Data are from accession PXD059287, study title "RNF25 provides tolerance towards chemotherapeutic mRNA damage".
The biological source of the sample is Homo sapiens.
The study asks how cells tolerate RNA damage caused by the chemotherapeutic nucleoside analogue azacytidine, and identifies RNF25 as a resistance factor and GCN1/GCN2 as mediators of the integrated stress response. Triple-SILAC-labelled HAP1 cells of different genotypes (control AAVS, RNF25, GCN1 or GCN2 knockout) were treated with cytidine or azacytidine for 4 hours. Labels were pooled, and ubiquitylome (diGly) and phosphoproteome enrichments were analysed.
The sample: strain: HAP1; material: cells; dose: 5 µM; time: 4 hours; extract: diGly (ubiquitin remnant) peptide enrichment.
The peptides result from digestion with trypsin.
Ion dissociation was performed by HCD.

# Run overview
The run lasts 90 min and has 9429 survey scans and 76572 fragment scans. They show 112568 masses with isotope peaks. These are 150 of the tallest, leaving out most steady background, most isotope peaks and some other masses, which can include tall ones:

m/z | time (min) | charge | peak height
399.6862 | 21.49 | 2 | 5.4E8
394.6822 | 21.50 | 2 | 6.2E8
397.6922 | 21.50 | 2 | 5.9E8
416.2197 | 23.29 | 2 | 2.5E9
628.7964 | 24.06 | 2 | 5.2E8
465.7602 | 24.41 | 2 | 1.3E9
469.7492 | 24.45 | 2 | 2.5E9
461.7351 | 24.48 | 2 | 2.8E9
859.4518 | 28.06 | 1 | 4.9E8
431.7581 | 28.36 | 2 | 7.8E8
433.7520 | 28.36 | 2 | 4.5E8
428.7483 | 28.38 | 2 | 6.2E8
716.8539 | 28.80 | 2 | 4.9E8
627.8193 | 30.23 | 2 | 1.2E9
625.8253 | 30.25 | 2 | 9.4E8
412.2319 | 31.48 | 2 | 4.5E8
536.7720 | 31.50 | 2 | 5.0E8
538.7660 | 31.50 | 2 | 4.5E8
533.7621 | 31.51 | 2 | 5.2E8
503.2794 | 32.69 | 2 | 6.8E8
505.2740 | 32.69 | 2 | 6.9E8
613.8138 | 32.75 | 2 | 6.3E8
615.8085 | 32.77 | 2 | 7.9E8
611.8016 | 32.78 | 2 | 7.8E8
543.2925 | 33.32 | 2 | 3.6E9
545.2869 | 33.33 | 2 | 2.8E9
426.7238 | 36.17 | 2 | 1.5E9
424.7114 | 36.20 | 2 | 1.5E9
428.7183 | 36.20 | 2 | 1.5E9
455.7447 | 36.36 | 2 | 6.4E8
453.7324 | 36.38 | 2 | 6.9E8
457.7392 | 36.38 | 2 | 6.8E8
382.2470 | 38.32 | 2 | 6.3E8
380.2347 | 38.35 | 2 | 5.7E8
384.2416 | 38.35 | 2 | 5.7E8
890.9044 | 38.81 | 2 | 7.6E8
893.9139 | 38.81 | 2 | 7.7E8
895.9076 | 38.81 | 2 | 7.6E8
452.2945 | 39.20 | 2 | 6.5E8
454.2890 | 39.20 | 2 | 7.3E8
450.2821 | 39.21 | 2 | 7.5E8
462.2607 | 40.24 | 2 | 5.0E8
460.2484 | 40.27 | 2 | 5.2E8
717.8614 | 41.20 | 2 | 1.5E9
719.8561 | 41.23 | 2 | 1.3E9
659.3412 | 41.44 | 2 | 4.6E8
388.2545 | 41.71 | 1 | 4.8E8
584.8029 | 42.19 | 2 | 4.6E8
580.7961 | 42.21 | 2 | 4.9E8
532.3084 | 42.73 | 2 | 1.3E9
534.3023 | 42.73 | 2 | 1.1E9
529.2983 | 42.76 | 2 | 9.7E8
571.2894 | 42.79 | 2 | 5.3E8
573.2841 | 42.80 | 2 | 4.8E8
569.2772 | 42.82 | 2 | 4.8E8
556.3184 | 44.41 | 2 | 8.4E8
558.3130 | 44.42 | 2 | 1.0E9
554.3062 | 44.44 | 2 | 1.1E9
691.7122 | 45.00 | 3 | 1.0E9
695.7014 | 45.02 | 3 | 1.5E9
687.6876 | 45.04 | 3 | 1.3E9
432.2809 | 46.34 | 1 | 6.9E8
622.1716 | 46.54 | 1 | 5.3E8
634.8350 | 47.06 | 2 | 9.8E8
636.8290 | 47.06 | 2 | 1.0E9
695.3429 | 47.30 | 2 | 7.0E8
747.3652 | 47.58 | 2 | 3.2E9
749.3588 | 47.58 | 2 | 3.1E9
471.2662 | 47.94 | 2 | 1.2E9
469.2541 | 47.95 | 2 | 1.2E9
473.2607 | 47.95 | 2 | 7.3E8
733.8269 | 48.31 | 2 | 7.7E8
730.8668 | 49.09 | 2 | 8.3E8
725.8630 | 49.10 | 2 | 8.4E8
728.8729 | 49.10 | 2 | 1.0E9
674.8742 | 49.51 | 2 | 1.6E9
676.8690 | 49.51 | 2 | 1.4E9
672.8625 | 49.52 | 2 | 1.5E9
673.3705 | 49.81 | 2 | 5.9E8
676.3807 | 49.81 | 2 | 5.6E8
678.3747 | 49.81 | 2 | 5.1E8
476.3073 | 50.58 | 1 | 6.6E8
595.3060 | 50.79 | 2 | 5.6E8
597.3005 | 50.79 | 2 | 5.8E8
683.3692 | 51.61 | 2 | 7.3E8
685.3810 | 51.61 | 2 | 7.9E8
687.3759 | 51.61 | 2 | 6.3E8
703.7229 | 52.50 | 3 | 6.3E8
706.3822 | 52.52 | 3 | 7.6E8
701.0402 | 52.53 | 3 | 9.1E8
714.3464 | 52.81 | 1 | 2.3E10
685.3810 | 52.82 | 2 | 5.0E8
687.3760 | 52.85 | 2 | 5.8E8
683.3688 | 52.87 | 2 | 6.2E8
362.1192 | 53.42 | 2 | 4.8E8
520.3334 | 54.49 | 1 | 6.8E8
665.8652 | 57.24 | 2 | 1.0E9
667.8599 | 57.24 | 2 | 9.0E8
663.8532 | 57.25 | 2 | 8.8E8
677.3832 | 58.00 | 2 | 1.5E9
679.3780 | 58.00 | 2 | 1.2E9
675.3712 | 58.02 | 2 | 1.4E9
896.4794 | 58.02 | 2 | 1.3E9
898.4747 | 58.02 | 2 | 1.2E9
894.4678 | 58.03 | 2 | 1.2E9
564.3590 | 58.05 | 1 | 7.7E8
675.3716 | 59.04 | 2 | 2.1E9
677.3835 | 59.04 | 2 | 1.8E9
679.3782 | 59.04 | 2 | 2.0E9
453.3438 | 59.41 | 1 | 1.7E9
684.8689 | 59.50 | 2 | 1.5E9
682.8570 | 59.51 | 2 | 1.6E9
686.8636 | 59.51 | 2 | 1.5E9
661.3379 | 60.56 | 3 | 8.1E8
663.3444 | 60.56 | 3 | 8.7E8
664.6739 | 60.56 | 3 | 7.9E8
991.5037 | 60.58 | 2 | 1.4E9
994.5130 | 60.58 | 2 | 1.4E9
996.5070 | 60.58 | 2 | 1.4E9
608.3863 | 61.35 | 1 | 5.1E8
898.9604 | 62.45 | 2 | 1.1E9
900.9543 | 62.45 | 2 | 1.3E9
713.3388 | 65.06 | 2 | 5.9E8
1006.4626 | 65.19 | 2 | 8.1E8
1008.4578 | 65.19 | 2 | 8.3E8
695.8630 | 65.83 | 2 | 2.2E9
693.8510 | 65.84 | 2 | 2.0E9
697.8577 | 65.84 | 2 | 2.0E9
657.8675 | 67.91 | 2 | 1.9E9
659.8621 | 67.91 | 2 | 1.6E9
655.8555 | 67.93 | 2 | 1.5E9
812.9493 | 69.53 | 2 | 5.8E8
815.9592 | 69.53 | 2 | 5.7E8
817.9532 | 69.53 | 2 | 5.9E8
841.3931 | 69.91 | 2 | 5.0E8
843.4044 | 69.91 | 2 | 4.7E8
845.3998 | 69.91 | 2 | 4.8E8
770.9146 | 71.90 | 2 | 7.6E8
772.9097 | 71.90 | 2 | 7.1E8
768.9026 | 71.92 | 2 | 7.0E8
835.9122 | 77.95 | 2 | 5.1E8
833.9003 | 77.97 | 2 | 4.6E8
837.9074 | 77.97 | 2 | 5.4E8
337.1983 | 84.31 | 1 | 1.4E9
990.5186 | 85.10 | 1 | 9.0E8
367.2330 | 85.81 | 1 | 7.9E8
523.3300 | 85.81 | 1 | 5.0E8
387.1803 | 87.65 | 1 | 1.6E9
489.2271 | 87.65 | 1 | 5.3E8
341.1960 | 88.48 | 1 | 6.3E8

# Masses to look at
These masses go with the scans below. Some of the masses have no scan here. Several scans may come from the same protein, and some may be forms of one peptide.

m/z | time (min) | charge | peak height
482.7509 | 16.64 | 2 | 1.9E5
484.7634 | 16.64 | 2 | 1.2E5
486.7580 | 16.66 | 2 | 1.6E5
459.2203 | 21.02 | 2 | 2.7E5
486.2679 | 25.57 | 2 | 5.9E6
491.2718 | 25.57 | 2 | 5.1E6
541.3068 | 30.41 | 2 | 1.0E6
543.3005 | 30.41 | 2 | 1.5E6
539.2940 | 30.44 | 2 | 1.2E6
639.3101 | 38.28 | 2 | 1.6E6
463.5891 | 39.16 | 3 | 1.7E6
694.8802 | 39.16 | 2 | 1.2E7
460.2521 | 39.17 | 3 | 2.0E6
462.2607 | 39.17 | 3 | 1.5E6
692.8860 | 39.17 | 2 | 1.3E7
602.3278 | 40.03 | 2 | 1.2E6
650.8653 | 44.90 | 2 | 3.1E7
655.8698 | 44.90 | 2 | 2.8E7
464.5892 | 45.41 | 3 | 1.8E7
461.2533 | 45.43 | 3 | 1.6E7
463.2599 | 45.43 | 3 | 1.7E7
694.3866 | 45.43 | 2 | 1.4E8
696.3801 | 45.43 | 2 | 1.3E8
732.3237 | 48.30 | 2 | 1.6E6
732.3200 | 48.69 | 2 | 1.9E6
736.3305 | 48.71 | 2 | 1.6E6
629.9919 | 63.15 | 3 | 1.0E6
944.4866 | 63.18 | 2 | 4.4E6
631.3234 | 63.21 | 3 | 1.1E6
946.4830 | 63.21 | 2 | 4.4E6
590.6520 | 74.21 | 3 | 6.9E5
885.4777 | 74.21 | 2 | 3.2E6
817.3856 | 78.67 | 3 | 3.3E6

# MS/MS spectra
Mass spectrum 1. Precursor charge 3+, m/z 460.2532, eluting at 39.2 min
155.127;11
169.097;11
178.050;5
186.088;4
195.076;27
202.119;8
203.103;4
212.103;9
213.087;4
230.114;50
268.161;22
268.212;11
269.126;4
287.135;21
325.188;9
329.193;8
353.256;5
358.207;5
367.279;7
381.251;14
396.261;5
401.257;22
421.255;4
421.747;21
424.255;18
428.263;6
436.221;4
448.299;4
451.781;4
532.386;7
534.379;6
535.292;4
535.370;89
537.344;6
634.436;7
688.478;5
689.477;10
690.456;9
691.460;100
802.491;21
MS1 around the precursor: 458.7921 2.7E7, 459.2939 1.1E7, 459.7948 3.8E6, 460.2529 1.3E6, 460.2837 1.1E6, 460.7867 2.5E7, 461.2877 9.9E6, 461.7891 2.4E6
Interpretation: TPQAPASANLVGPR
Estimated probability: 50%
Could also be: TQPAPASANLVGPR (prob. 5%)
Source protein: Serine/arginine repetitive matrix protein 2 (SRRM2, Q9UQ35), if the peptide is right
Labelled peaks (best match):
329.193 y3
428.263 y4

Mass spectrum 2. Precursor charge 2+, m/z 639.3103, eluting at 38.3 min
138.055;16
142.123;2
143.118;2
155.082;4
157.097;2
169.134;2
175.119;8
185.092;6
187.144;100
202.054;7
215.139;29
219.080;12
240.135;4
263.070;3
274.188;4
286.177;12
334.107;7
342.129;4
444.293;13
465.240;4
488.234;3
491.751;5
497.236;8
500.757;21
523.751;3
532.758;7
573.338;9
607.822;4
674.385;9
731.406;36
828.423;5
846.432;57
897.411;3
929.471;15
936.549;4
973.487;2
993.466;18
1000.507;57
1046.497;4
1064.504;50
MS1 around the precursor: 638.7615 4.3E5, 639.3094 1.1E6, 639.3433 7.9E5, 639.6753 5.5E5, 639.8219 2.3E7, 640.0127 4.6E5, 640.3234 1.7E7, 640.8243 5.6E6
Interpretation: no reliable match

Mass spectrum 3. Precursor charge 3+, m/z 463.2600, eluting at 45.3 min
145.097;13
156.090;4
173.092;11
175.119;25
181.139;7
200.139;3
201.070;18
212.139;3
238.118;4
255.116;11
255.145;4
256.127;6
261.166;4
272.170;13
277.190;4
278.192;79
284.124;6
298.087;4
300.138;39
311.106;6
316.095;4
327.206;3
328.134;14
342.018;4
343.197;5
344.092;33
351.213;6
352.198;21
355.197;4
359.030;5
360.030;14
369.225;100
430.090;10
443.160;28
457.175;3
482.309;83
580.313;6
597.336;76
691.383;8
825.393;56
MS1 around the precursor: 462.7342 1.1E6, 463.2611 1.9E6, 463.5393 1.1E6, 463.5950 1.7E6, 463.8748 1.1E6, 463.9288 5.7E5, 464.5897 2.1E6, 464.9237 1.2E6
Interpretation: TAVAPSAVNLADPR[Label:13C(6)]
Estimated probability: 65%
Source protein: Serine/arginine repetitive matrix protein 2 (SRRM2, Q9UQ35), if the peptide is right
Labelled peaks:
181.139 y1
278.192 y2
691.383 y6
173.092 b2
343.197 b4
261.166 y2-17
580.313 b7-18
145.097 a2

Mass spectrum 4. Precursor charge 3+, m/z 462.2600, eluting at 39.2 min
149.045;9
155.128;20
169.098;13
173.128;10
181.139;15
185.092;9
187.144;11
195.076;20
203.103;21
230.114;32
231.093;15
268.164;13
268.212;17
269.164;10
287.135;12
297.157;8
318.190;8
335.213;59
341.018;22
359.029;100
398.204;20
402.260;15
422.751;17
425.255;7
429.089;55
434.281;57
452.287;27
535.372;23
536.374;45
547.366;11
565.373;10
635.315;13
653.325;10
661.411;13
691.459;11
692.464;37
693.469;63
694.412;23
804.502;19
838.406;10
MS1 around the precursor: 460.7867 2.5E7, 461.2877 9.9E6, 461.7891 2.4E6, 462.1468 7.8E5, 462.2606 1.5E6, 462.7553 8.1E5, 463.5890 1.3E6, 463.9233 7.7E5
Interpretation: TPQAPASANLVGPR[Label:13C(6)]
Estimated probability: 99%
Source protein: Serine/arginine repetitive matrix protein 2 (SRRM2, Q9UQ35)
Labelled peaks:
181.139 y1
335.213 y3
434.281 y4
547.366 y5
661.411 y6
398.204 b4
653.325 b7
838.406 b9
318.190 y3-17
635.315 b7-18
230.114 int. ASA
297.157 int. PQA

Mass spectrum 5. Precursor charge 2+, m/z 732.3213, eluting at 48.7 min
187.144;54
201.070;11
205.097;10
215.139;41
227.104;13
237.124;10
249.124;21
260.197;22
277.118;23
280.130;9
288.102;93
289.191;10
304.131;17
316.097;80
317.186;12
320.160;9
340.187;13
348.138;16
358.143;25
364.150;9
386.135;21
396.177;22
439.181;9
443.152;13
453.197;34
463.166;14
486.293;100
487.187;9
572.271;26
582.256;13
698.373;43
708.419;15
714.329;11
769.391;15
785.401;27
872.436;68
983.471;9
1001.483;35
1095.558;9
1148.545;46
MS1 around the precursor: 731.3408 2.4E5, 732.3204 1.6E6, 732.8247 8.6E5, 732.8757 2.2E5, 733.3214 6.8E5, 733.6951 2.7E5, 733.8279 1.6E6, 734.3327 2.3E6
Interpretation: SC[+125.0477]FESSPDPELK
Estimated probability: 90%
Source protein: Serine/arginine repetitive matrix protein 2 (SRRM2, Q9UQ35)
Labelled peaks:
260.197 y2
486.293 y4
698.373 y6
785.401 y7
872.436 y8
1001.483 y9
1148.545 y10
316.097 b2
463.166 b3
983.471 y9-18
288.102 a2
227.104 int. PE
249.124 int. FE-28
277.118 int. FE
340.187 int. PEL
364.150 int. FES
439.181 int. PDPE

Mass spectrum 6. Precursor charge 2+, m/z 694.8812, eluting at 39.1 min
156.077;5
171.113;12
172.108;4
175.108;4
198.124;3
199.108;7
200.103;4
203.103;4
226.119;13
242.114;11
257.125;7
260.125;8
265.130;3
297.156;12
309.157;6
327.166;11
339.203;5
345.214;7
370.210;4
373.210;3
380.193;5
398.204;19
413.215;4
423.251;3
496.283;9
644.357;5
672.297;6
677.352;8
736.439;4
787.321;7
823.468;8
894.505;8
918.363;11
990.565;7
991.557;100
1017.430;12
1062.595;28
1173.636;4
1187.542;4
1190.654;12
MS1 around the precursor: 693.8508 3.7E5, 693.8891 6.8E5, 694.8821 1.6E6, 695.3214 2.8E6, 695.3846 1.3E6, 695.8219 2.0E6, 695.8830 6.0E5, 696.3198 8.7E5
Interpretation: TPQAPASANLVGPR[Label:13C(6)15N(4)]
Estimated probability: 99%
Source protein: Serine/arginine repetitive matrix protein 2 (SRRM2, Q9UQ35)
Labelled peaks:
339.203 y3
736.439 y7
823.468 y8
894.505 y9
991.557 y10
496.283 y10(2+)
1062.595 y11
1190.654 y12
644.357 y13(2+)
199.108 b2
327.166 b3
398.204 b4
1173.636 y12-17
309.157 b3-18
380.193 b4-18
171.113 a2
370.210 a4
172.108 int. QA-28
198.124 int. PQ-28
200.103 int. QA
226.119 int. PQ
297.156 int. PQA

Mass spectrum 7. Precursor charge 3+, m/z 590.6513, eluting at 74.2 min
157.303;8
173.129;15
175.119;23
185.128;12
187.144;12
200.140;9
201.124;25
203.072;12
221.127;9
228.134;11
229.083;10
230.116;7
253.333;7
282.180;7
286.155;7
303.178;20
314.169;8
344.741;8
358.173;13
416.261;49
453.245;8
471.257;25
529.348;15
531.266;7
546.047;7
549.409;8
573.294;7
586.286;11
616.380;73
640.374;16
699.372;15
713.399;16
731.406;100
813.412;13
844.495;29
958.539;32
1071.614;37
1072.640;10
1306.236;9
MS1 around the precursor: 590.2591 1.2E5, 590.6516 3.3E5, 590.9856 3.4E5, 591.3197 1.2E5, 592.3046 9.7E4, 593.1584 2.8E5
Interpretation: [Acetyl]-ADLDK[GG]LNIDSIIQR
Estimated probability: 99%
Source protein: Serine/threonine-protein phosphatase PP1-gamma catalytic subunit (PPP1CC, P36873)
Labelled peaks:
175.119 y1
303.178 y2
416.261 y3
529.348 y4
616.380 y5
731.406 y6
844.495 y7
958.539 y8
1071.614 y9
229.083 b2
286.155 y2-17
713.399 y6-18
471.257 y8-17(2+)
314.169 a3
173.129 int. SI-28
200.140 int. LN-28
201.124 int. SI
228.134 int. LN
358.173 int. DK[GG]
586.286 int. DLDK[GG]

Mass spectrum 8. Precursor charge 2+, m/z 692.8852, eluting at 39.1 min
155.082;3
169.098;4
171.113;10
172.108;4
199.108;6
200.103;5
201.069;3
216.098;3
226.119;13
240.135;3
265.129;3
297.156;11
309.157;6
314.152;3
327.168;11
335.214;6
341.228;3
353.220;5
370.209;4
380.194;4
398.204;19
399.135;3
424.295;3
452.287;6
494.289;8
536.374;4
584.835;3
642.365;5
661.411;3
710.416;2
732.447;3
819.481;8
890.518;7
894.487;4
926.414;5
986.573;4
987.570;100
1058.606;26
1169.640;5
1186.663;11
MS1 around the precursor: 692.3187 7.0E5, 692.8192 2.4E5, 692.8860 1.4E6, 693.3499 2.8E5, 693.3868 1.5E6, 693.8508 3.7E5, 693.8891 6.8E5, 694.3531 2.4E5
Same neutral mass as scan 4, at another charge and at about the same time. The peaks in common include that scan's b4, y3 and y6.
Interpretation: TPQAPASANLVGPR[Label:13C(6)]
Estimated probability: 99%
Source protein: Serine/arginine repetitive matrix protein 2 (SRRM2, Q9UQ35)
Labelled peaks:
335.214 y3
661.411 y6
732.447 y7
819.481 y8
890.518 y9
987.570 y10
494.289 y10(2+)
1058.606 y11
1186.663 y12
642.365 y13(2+)
199.108 b2
327.168 b3
398.204 b4
1169.640 y12-17
584.835 y12-18(2+)
309.157 b3-18
380.194 b4-18
171.113 a2
370.209 a4
155.082 int. GP
169.098 int. AP
172.108 int. QA-28
200.103 int. QA
226.119 int. PQ
240.135 int. APA
297.156 int. PQA

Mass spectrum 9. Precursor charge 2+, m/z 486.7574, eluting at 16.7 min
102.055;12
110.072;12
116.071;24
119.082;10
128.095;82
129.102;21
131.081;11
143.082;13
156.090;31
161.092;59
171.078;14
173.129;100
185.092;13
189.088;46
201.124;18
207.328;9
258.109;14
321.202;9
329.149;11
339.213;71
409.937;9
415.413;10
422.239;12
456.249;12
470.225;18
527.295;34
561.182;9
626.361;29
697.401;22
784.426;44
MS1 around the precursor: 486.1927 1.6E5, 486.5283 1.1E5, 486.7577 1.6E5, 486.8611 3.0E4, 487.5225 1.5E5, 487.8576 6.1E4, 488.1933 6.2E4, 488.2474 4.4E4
Interpretation: TSSAVSTPSK[Label:13C(6)15N(2)]
Estimated probability: 99%
Source protein: RNA-binding protein 27 (RBM27, Q9P2N5)
Labelled peaks:
339.213 y3
527.295 y5
626.361 y6
697.401 y7
784.426 y8
189.088 b2
321.202 y3-18
171.078 b2-18
258.109 b3-18
329.149 b4-18
161.092 a2
185.092 int. PS

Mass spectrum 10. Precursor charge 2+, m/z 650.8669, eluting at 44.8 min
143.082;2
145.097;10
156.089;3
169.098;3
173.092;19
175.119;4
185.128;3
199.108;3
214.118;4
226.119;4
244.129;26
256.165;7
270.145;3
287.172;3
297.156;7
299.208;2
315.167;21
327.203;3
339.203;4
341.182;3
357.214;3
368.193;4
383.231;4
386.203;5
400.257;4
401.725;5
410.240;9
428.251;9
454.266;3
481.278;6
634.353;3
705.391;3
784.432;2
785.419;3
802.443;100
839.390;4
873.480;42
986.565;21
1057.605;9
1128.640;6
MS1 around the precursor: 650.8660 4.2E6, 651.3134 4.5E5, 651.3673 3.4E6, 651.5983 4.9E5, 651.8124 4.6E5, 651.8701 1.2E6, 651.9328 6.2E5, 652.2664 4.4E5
Interpretation: TAAALAPASLTSAR
Estimated probability: 99%
Source protein: Serine/arginine repetitive matrix protein 2 (SRRM2, Q9UQ35)
Labelled peaks:
175.119 y1
634.353 y6
705.391 y7
802.443 y8
401.725 y8(2+)
873.480 y9
986.565 y10
1057.605 y11
1128.640 y12
173.092 b2
244.129 b3
315.167 b4
428.251 b5
784.432 y8-18
785.419 y8-17
226.119 b3-18
297.156 b4-18
410.240 b5-18
481.278 b6-18
145.097 a2
287.172 a4
400.257 a5
143.082 int. AA
169.098 int. AP
185.128 int. AL
214.118 int. AAA
256.165 int. AAL
327.203 int. AAAL

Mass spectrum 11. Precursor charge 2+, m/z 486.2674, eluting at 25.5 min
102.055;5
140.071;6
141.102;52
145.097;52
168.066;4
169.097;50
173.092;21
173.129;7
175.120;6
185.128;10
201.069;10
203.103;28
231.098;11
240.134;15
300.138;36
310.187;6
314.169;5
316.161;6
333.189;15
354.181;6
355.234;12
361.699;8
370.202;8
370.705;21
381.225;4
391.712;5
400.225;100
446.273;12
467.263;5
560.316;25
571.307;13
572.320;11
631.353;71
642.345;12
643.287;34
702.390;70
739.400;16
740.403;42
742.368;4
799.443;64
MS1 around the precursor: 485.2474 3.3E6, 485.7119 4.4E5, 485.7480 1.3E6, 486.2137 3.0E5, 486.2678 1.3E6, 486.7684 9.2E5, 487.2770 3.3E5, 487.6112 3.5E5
Interpretation: TAPAANLASR
Estimated probability: 99%
Source protein: Serine/arginine repetitive matrix protein 2 (SRRM2, Q9UQ35)
Labelled peaks:
175.120 y1
333.189 y3
446.273 y4
560.316 y5
631.353 y6
702.390 y7
799.443 y8
400.225 y8(2+)
173.092 b2
316.161 y3-17
391.712 y8-17(2+)
145.097 a2
141.102 int. AP-28
169.097 int. AP
185.128 int. LA
240.134 int. APA
354.181 int. PAAN
467.263 int. PAANL

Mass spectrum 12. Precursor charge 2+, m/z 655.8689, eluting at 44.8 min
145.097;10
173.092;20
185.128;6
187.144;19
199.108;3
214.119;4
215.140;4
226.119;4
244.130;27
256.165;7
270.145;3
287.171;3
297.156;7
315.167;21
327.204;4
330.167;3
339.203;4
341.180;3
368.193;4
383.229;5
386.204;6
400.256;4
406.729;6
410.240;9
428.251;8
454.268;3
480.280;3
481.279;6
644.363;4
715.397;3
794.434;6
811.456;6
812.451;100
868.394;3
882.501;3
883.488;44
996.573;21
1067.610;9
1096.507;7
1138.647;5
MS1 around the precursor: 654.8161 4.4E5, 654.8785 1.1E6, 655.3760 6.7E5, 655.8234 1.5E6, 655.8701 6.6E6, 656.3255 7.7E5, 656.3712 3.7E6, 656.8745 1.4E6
Relative to scan 10, the neutral mass is about 10.00 Da heavier. The peaks in common include that scan's b2, b3, b4 and b5. Shifted by that mass, divided by the ion's charge: that scan's y1 to 185.128, y6 to 644.363, y7 to 715.397, y8 to 812.451, y8(2+) to 406.729.
Interpretation: TAAALAPASLTSAR[Label:13C(6)15N(4)]
Estimated probability: 99%
Source protein: Serine/arginine repetitive matrix protein 2 (SRRM2, Q9UQ35)
Labelled peaks:
185.128 y1
256.165 y2
644.363 y6
715.397 y7
812.451 y8
406.729 y8(2+)
883.488 y9
996.573 y10
1067.610 y11
1138.647 y12
173.092 b2
244.130 b3
315.167 b4
428.251 b5
794.434 y8-18
226.119 b3-18
297.156 b4-18
410.240 b5-18
481.279 b6-18
145.097 a2
287.171 a4
400.256 a5
187.144 int. LT-28
214.119 int. AAA
215.140 int. LT
327.204 int. AAAL

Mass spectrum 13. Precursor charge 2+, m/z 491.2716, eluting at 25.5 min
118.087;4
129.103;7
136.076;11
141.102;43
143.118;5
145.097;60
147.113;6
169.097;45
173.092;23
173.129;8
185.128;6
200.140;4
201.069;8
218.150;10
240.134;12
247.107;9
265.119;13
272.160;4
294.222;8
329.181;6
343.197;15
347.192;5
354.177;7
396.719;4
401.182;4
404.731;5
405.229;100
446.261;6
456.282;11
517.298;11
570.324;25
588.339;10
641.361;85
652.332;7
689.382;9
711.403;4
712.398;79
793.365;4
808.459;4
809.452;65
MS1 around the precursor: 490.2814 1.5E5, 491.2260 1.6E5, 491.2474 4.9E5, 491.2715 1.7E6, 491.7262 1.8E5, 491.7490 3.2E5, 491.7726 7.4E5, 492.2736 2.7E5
Compared with scan 11, the neutral mass is about 10.01 Da heavier. Shared peaks include scan 11's b2. Shifted by that mass: that scan's y1 to 185.128, y3 to 343.197, y4 to 456.282, y5 to 570.324, y6 to 641.361.
Interpretation: TAPAANLASR[Label:13C(6)15N(4)]
Estimated probability: 99%
Source protein: Serine/arginine repetitive matrix protein 2 (SRRM2, Q9UQ35)
Labelled peaks:
185.128 y1
272.160 y2
343.197 y3
456.282 y4
570.324 y5
641.361 y6
712.398 y7
809.452 y8
405.229 y8(2+)
173.092 b2
396.719 y8-17(2+)
145.097 a2
141.102 int. AP-28
169.097 int. AP
240.134 int. APA
354.177 int. PAAN

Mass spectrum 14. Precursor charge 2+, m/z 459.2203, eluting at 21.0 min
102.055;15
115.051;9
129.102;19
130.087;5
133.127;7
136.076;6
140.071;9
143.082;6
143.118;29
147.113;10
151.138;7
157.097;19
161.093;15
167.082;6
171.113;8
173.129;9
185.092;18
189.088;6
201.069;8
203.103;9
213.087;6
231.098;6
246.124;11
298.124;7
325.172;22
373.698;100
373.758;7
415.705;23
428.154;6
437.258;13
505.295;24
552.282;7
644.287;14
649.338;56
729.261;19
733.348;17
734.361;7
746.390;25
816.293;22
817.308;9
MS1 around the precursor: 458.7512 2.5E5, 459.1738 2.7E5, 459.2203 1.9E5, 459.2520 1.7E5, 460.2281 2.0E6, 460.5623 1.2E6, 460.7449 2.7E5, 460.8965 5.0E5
Interpretation: SPC[+125.0477]PQEK[+4.0251]
Estimated probability: 75%
Source protein: Serine/arginine repetitive matrix protein 2 (SRRM2, Q9UQ35), if the peptide is right
Labelled peaks:
151.138 y1
505.295 y4
733.348 y5
415.705 y6(2+)
185.092 b2
133.127 y1-18
167.082 b2-18
157.097 a2
102.055 immonium E

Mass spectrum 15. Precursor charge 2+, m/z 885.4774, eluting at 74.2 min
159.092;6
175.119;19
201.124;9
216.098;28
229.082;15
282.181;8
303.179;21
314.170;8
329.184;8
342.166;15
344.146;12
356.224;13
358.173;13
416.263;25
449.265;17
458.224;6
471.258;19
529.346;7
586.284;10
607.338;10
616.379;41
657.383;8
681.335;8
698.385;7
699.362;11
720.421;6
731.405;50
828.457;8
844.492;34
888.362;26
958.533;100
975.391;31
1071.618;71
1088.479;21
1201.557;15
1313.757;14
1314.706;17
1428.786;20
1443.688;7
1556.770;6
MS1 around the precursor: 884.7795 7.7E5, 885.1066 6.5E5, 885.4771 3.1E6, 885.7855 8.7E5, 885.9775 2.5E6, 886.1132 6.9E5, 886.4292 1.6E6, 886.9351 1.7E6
Same neutral mass as scan 7, at another charge and at about the same time. Recurring here: that scan's y2, y3, y4, y5, y6, y7, y8 and y9.
Interpretation: [Acetyl]-ADLDK[GG]LNIDSIIQR
Estimated probability: 99%
Source protein: Serine/threonine-protein phosphatase PP1-gamma catalytic subunit (PPP1CC, P36873)
Labelled peaks:
175.119 y1
303.179 y2
416.263 y3
529.346 y4
616.379 y5
731.405 y6
844.492 y7
958.533 y8
1071.618 y9
1313.757 y10
657.383 y10(2+)
1428.786 y11
229.082 b2
342.166 b3
471.258 y8-17(2+)
314.170 a3
201.124 int. SI
344.146 int. DLD
358.173 int. DK[GG]
586.284 int. DLDK[GG]

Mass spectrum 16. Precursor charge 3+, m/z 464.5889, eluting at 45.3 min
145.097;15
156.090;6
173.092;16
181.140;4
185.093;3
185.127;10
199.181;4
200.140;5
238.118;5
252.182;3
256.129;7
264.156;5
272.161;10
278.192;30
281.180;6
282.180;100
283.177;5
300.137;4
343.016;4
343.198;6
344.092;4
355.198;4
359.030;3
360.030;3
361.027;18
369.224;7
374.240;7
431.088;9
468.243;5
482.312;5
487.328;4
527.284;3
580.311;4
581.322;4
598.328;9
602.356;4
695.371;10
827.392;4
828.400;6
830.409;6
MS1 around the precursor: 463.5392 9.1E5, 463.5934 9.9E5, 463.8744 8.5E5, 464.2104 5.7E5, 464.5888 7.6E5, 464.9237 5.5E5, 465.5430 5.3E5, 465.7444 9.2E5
Interpretation: TAVAPSAVNLADPR[Label:13C(6)15N(4)]
Estimated probability: 99%
Source protein: Serine/arginine repetitive matrix protein 2 (SRRM2, Q9UQ35)
Labelled peaks:
185.127 y1
282.180 y2
468.243 y4
695.371 y6
173.092 b2
272.161 b3
343.198 b4
527.284 b6
580.311 b7-18
145.097 a2
185.093 int. PS
238.118 int. APS-18
256.129 int. APS
355.198 int. VAPS

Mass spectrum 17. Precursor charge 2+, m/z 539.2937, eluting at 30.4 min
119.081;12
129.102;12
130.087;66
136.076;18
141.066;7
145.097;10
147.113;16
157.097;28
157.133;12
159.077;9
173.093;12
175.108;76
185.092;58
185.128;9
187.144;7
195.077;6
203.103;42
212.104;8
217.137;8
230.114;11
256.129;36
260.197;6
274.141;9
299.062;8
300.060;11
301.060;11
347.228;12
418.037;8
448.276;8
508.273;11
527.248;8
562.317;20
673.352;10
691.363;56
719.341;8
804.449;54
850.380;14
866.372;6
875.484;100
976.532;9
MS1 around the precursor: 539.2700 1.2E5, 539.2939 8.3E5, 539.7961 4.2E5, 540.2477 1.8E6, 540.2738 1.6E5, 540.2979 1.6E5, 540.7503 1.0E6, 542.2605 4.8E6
Interpretation: TTALENTSIK
Estimated probability: 99%
Source protein: Microtubule-associated serine/threonine-protein kinase 3 (MAST3, O60307)
Labelled peaks:
147.113 y1
260.197 y2
347.228 y3
448.276 y4
562.317 y5
691.363 y6
804.449 y7
875.484 y8
976.532 y9
203.103 b2
274.141 b3
129.102 y1-18
130.087 y1-17
673.352 y6-18
185.092 b2-18
256.129 b3-18
175.108 a2
145.097 int. TA-28
157.133 int. AL-28
173.093 int. TA
185.128 int. AL

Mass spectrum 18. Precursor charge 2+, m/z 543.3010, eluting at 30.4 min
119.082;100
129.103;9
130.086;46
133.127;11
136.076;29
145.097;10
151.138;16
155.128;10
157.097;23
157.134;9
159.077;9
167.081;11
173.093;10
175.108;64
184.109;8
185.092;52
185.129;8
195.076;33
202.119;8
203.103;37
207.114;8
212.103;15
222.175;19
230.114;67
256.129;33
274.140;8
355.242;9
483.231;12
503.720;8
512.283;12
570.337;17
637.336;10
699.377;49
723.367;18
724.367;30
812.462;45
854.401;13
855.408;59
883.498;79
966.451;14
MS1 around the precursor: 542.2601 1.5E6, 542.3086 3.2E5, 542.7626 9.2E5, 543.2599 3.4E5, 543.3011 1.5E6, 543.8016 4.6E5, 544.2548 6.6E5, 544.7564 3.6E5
Compared with scan 17, the neutral mass is about 8.01 Da heavier. The peaks in common include scan 17's b2 and b3. Shifted by that mass: that scan's y1 to 155.128, y3 to 355.242, y5 to 570.337, y6 to 699.377, y7 to 812.462.
Interpretation: TTALENTSIK[Label:13C(6)15N(2)]
Estimated probability: 99%
Source protein: Microtubule-associated serine/threonine-protein kinase 3 (MAST3, O60307)
Labelled peaks:
155.128 y1
355.242 y3
570.337 y5
699.377 y6
812.462 y7
883.498 y8
203.103 b2
274.140 b3
185.092 b2-18
256.129 b3-18
175.108 a2

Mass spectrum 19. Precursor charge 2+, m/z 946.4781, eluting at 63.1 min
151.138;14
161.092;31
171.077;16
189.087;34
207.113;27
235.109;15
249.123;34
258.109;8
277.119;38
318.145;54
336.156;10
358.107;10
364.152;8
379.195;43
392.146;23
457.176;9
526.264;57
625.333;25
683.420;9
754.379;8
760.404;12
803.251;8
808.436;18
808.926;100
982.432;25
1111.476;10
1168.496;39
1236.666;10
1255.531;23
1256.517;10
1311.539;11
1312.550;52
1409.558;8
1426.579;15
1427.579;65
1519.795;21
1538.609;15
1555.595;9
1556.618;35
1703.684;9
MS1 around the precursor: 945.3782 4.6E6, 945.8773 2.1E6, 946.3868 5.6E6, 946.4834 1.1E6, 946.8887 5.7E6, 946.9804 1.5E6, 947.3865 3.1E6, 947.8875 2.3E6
Interpretation: SSTPPGESYFGVSSLQLK[Label:13C(6)15N(2)]
Estimated probability: 55%
Source protein: Serine/arginine repetitive matrix protein 2 (SRRM2, Q9UQ35), if the peptide is right
Labelled peaks:
683.420 y6
1236.666 y11
1519.795 y14
760.404 y14(2+)
808.926 y15(2+)
258.109 b3-18

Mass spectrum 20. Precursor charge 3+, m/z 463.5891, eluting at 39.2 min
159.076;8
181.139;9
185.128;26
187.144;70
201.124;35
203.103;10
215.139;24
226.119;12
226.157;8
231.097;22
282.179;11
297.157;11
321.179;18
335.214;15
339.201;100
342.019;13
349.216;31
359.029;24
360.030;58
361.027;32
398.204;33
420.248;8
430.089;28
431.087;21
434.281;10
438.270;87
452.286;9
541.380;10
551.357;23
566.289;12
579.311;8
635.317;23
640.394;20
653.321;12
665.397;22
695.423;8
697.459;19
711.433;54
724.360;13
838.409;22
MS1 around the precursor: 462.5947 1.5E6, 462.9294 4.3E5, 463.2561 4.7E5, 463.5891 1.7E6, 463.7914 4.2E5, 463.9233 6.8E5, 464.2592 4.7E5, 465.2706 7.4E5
Relative to scan 4, the neutral mass is about 3.99 Da heavier. The peaks in common include scan 4's b4, b7 and b9. Moved by the same mass: that scan's y1 to 185.128, y3 to 339.201, y4 to 438.270, y5 to 551.357, y6 to 665.397.
Interpretation: TPQAPASANLVGPR[Label:13C(6)15N(4)]
Estimated probability: 99%
Source protein: Serine/arginine repetitive matrix protein 2 (SRRM2, Q9UQ35)
Labelled peaks:
185.128 y1
282.179 y2
339.201 y3
438.270 y4
551.357 y5
665.397 y6
398.204 b4
566.289 b6
653.321 b7
724.360 b8
838.409 b9
635.317 b7-18
297.157 int. PQA

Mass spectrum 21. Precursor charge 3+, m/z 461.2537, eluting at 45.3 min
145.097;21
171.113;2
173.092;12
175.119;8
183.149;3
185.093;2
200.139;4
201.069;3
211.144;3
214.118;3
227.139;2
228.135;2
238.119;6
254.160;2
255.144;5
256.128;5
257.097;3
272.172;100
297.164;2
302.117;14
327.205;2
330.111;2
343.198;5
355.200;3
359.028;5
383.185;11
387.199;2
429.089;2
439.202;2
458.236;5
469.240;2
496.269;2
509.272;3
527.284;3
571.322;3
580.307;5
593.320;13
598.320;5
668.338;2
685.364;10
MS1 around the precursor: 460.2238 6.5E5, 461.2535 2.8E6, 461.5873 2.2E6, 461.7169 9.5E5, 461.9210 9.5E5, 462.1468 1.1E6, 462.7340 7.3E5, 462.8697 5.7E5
Against scan 16, the neutral mass is about 10.01 Da lighter. The peaks in common include that scan's b2, b4 and b6. Shifted by that mass: that scan's y1 to 175.119, y2 to 272.172, y4 to 458.236, y6 to 685.364.
Interpretation: TAVAPSAVNLADPR
Estimated probability: 99%
Source protein: Serine/arginine repetitive matrix protein 2 (SRRM2, Q9UQ35)
Labelled peaks:
175.119 y1
272.172 y2
387.199 y3
458.236 y4
571.322 y5
685.364 y6
173.092 b2
343.198 b4
527.284 b6
598.320 b7
254.160 y2-18
255.144 y2-17
668.338 y6-17
509.272 b6-18
580.307 b7-18
145.097 a2
171.113 int. AV
185.093 int. PS
200.139 int. NL-28
214.118 int. VN
228.135 int. NL
238.119 int. APS-18
256.128 int. APS
327.205 int. VNL
355.200 int. VAPS
469.240 int. PSAVN

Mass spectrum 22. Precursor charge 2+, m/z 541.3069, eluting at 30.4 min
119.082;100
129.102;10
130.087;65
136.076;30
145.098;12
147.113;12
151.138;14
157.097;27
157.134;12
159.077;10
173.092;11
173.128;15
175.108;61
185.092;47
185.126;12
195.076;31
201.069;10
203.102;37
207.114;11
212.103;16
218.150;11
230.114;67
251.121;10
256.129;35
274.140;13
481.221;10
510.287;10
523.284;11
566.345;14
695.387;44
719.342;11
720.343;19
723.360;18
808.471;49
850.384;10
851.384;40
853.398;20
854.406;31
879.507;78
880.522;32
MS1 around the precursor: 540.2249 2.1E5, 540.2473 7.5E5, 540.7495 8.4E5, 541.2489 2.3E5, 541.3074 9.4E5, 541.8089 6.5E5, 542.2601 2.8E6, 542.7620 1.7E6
Against scan 17, the neutral mass is about 4.03 Da heavier. The peaks in common include scan 17's b2 and b3. Shifted by that mass: scan 17's y1 to 151.138, y5 to 566.345, y6 to 695.387, y7 to 808.471, y8 to 879.507.
Interpretation: TTALENTSIK[Label:2H(4)]
Estimated probability: 99%
Source protein: Microtubule-associated serine/threonine-protein kinase 3 (MAST3, O60307)
Labelled peaks:
151.138 y1
566.345 y5
695.387 y6
808.471 y7
879.507 y8
203.102 b2
274.140 b3
185.092 b2-18
256.129 b3-18
175.108 a2

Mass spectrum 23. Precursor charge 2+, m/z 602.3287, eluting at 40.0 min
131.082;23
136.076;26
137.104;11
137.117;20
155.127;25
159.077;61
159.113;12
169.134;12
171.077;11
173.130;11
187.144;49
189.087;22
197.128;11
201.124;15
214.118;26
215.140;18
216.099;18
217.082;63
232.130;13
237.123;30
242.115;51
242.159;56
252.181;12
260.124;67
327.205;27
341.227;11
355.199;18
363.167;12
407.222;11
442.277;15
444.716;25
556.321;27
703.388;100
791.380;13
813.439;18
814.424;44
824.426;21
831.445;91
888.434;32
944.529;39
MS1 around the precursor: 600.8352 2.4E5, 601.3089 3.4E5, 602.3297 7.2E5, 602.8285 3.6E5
Interpretation: TGTLQFNTVSK[Label:13C(6)15N(2)]
Estimated probability: 99%
Source protein: Junctional adhesion molecule B (JAM2, P57087)
Labelled peaks:
155.127 y1
242.159 y2
341.227 y3
442.277 y4
556.321 y5
703.388 y6
831.445 y7
944.529 y8
159.077 b2
260.124 b3
137.117 y1-18
813.439 y7-18
814.424 y7-17
407.222 y7-18(2+)
242.115 b3-18
355.199 b4-18
131.082 a2
232.130 a3
173.130 int. TV-28
187.144 int. TL-28
197.128 int. TL-18
201.124 int. TV
215.140 int. TL
216.099 int. NT
363.167 int. FNT

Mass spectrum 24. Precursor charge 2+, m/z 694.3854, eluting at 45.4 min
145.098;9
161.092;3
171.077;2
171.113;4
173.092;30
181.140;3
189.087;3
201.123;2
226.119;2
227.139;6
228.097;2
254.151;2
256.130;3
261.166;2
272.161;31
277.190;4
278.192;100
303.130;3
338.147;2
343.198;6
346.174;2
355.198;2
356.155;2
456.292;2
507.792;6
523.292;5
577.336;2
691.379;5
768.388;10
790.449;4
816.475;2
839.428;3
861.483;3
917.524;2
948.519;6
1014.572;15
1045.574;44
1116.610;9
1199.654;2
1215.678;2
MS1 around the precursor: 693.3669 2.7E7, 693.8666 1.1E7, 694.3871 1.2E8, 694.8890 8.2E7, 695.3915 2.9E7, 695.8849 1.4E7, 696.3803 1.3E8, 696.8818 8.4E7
Relative to scan 21, the neutral mass is about 6.02 Da heavier. Recurring here: scan 21's b2 and b4. Shifted by that mass: scan 21's y1 to 181.140, y2 to 278.192, y5 to 577.336, y6 to 691.379.
Interpretation: TAVAPSAVNLADPR[Label:13C(6)]
Estimated probability: 99%
Source protein: Serine/arginine repetitive matrix protein 2 (SRRM2, Q9UQ35)
Labelled peaks:
181.140 y1
278.192 y2
577.336 y5
691.379 y6
790.449 y7
861.483 y8
948.519 y9
1045.574 y10
523.292 y10(2+)
1116.610 y11
1215.678 y12
173.092 b2
272.161 b3
343.198 b4
261.166 y2-17
254.151 b3-18
145.098 a2
171.113 int. AV
256.130 int. APS
355.198 int. VAPS

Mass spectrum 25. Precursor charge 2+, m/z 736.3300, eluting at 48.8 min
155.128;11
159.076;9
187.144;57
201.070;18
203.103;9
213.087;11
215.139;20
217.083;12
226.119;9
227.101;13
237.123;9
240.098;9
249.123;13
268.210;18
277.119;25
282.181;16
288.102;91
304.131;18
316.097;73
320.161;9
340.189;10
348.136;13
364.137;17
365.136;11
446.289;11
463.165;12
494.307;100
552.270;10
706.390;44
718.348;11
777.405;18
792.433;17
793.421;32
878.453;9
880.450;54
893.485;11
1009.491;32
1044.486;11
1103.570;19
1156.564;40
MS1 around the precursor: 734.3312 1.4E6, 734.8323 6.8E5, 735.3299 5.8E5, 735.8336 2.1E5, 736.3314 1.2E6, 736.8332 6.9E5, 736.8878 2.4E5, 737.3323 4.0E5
Against scan 5, the neutral mass is about 8.02 Da heavier. The peaks in common include scan 5's b2 and b3. Shifted by that mass: scan 5's y2 to 268.210, y4 to 494.307, y6 to 706.390, y7 to 793.421, y8 to 880.450.
Interpretation: SC[+125.0477]FESSPDPELK[+8.0142]
Estimated probability: 90%
Source protein: Serine/arginine repetitive matrix protein 2 (SRRM2, Q9UQ35)
Labelled peaks:
155.128 y1
268.210 y2
494.307 y4
706.390 y6
793.421 y7
880.450 y8
1009.491 y9
1156.564 y10
316.097 b2
463.165 b3
288.102 a2
213.087 int. PD
217.083 int. ES
227.101 int. PE
249.123 int. FE-28
277.119 int. FE
340.189 int. PEL
552.270 int. PDPEL

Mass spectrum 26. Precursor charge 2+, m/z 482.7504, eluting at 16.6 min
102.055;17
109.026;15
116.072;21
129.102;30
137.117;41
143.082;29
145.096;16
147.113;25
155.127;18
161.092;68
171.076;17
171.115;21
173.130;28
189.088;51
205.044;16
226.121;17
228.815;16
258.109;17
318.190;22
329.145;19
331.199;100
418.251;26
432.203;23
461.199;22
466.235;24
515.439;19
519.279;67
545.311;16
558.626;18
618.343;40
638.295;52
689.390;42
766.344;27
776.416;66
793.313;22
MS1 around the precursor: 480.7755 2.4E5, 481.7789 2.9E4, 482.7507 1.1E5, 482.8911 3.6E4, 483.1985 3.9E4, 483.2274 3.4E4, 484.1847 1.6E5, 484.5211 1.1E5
Relative to scan 9, the neutral mass is about 8.01 Da lighter. Recurring here: scan 9's b2. Moved by the same mass: scan 9's y3 to 331.199, y5 to 519.279, y6 to 618.343, y7 to 689.390, y8 to 776.416.
Interpretation: TSSAVSTPSK
Estimated probability: 99%
Source protein: RNA-binding protein 27 (RBM27, Q9P2N5)
Labelled peaks:
147.113 y1
331.199 y3
519.279 y5
618.343 y6
689.390 y7
776.416 y8
189.088 b2
129.102 y1-18
171.076 b2-18
258.109 b3-18
329.145 b4-18
161.092 a2
171.115 int. AV

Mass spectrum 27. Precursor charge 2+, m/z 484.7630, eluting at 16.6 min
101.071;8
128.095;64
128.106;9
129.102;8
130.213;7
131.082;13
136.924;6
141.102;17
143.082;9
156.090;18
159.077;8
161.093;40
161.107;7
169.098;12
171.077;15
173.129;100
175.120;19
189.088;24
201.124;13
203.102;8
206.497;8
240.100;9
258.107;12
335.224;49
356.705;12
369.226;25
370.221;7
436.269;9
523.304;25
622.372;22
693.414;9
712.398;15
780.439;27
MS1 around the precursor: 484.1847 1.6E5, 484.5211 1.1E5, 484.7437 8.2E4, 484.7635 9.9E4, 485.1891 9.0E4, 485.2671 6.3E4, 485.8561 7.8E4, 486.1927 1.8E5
Against scan 26, the neutral mass is about 4.03 Da heavier. The peaks in common include scan 26's b2. Shifted by that mass: that scan's y3 to 335.224, y5 to 523.304, y6 to 622.372, y7 to 693.414, y8 to 780.439.
Interpretation: TSSAVSTPSK[Label:2H(4)]
Estimated probability: 99%
Source protein: RNA-binding protein 27 (RBM27, Q9P2N5)
Labelled peaks:
335.224 y3
436.269 y4
523.304 y5
622.372 y6
693.414 y7
780.439 y8
189.088 b2
171.077 b2-18
258.107 b3-18
161.093 a2

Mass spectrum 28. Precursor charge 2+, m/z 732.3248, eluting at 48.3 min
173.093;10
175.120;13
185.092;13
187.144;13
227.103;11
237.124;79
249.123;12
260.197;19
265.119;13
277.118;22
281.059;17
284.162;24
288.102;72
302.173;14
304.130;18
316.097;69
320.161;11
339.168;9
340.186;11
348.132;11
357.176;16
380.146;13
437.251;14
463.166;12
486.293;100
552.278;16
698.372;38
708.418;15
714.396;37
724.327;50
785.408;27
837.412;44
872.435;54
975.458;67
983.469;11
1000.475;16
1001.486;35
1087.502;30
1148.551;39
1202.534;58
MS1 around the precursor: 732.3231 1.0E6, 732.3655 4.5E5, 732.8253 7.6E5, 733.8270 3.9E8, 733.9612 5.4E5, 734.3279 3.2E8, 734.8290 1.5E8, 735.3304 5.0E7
Same precursor as scan 5 and at about the same time. Recurring here: scan 5's b3, y2, y4, y6, y7, y8, y9 and y10.
Interpretation: SC[+125.0477]FESSPDPELK
Estimated probability: 90%
Source protein: Serine/arginine repetitive matrix protein 2 (SRRM2, Q9UQ35)
Labelled peaks:
260.197 y2
486.293 y4
698.372 y6
785.408 y7
872.435 y8
1001.486 y9
1148.551 y10
316.097 b2
463.166 b3
983.469 y9-18
288.102 a2
185.092 int. SP
227.103 int. PE
249.123 int. FE-28
277.118 int. FE
340.186 int. PEL

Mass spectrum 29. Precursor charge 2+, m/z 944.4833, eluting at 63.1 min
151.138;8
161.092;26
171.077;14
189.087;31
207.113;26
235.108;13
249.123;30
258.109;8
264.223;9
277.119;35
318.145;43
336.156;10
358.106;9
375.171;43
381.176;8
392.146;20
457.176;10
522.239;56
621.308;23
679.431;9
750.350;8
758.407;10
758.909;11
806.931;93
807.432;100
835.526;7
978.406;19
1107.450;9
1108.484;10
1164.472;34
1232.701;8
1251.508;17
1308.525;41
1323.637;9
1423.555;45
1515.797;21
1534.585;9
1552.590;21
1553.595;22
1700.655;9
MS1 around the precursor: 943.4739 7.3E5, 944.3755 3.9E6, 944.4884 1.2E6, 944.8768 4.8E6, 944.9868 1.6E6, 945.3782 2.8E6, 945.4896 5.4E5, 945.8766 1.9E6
Interpretation: SSTPPGESYFGVSSLQLK[Label:2H(4)]
Estimated probability: 85%
Source protein: Serine/arginine repetitive matrix protein 2 (SRRM2, Q9UQ35)
Labelled peaks:
151.138 y1
264.223 y2
679.431 y6
835.526 y8
1232.701 y11
1515.797 y14
758.407 y14(2+)
806.931 y15(2+)
258.109 b3-18
758.909 y14(2+) 13C
807.432 y15(2+) 13C

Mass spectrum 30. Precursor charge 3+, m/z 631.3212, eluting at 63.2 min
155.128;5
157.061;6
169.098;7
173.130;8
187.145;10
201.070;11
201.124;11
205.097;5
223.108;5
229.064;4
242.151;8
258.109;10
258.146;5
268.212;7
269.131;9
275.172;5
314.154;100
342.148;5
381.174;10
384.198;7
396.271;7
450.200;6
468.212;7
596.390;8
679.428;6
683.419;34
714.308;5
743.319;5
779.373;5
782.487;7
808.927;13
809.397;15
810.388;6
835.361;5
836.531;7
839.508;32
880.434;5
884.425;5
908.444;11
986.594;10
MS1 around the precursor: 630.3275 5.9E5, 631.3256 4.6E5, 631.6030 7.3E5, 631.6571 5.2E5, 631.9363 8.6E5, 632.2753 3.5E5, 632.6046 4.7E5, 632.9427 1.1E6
Against scan 29, the neutral mass is about 3.99 Da heavier. Moved by the same mass, divided by the ion's charge: that scan's y1 to 155.128, y2 to 268.212, y6 to 683.419, y8 to 839.508, y15(2+) to 808.927.
Interpretation: SSTPPGESYFGVSSLQLK[Label:13C(6)15N(2)]
Estimated probability: 99%
Source protein: Serine/arginine repetitive matrix protein 2 (SRRM2, Q9UQ35)
Labelled peaks:
155.128 y1
268.212 y2
396.271 y3
596.390 y5
683.419 y6
782.487 y7
839.508 y8
808.927 y15(2+)
743.319 b8
157.061 b2-18
258.109 b3-18
468.212 int. PPGES

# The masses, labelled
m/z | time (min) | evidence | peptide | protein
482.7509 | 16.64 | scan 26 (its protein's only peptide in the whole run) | TSSAVSTPSK | RBM27 (rests on one peptide)
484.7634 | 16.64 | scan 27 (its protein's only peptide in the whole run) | TSSAVSTPSK[Label:2H(4)] | RBM27 (rests on one peptide)
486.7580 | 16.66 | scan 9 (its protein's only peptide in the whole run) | TSSAVSTPSK[Label:13C(6)15N(2)] | RBM27 (rests on one peptide)
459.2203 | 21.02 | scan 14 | SPC[+125.0477]PQEK[+4.0251] (uncertain) | SRRM2, if the peptide is right
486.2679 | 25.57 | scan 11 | TAPAANLASR | SRRM2
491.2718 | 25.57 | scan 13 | TAPAANLASR[Label:13C(6)15N(4)] | SRRM2
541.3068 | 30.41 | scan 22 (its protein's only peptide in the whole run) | TTALENTSIK[Label:2H(4)] | MAST3 (rests on one peptide)
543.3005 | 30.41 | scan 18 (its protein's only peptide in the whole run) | TTALENTSIK[Label:13C(6)15N(2)] | MAST3 (rests on one peptide)
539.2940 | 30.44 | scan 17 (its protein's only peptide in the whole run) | TTALENTSIK | MAST3 (rests on one peptide)
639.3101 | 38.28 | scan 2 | unknown | -
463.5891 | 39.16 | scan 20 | TPQAPASANLVGPR[Label:13C(6)15N(4)] | SRRM2
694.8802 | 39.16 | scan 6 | TPQAPASANLVGPR[Label:13C(6)15N(4)] | SRRM2
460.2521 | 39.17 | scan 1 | TPQAPASANLVGPR (uncertain) | SRRM2, if the peptide is right
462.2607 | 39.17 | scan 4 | TPQAPASANLVGPR[Label:13C(6)] | SRRM2
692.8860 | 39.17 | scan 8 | TPQAPASANLVGPR[Label:13C(6)] | SRRM2
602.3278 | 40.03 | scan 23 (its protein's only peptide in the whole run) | TGTLQFNTVSK[Label:13C(6)15N(2)] | JAM2 (rests on one peptide)
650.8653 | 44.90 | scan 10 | TAAALAPASLTSAR | SRRM2
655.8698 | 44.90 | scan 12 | TAAALAPASLTSAR[Label:13C(6)15N(4)] | SRRM2
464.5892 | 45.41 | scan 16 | TAVAPSAVNLADPR[Label:13C(6)15N(4)] | SRRM2
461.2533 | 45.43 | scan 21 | TAVAPSAVNLADPR | SRRM2
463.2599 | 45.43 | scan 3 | TAVAPSAVNLADPR[Label:13C(6)] (uncertain) | SRRM2, if the peptide is right
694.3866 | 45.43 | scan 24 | TAVAPSAVNLADPR[Label:13C(6)] | SRRM2
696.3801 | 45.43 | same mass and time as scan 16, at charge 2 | TAVAPSAVNLADPR[Label:13C(6)15N(4)] | SRRM2
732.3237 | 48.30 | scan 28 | SC[+125.0477]FESSPDPELK | SRRM2
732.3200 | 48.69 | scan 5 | SC[+125.0477]FESSPDPELK | SRRM2
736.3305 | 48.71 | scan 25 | SC[+125.0477]FESSPDPELK[+8.0142] | SRRM2
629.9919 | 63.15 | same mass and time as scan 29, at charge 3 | SSTPPGESYFGVSSLQLK[Label:2H(4)] | SRRM2
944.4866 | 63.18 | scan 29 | SSTPPGESYFGVSSLQLK[Label:2H(4)] | SRRM2
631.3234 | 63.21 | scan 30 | SSTPPGESYFGVSSLQLK[Label:13C(6)15N(2)] | SRRM2
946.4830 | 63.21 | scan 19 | SSTPPGESYFGVSSLQLK[Label:13C(6)15N(2)] (uncertain) | SRRM2, if the peptide is right
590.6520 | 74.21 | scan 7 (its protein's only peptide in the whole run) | [Acetyl]-ADLDK[GG]LNIDSIIQR | PPP1CC (rests on one peptide)
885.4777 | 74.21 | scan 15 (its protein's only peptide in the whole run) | [Acetyl]-ADLDK[GG]LNIDSIIQR | PPP1CC (rests on one peptide)
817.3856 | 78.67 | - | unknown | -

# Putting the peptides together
- Scans 4, 5, 6, 8, 10, 11, 12, 13, 16, 20, 21, 24, 25, 28, 29 and 30: 6 peptides of Serine/arginine repetitive matrix protein 2 (SRRM2, Q9UQ35). These scans cover residues 871-882, 1041-1058, 2222-2231, 2275-2288, 2329-2342 and 2357-2370 of its 2752 residues. Scans 1, 3, 14 and 19 may belong here too.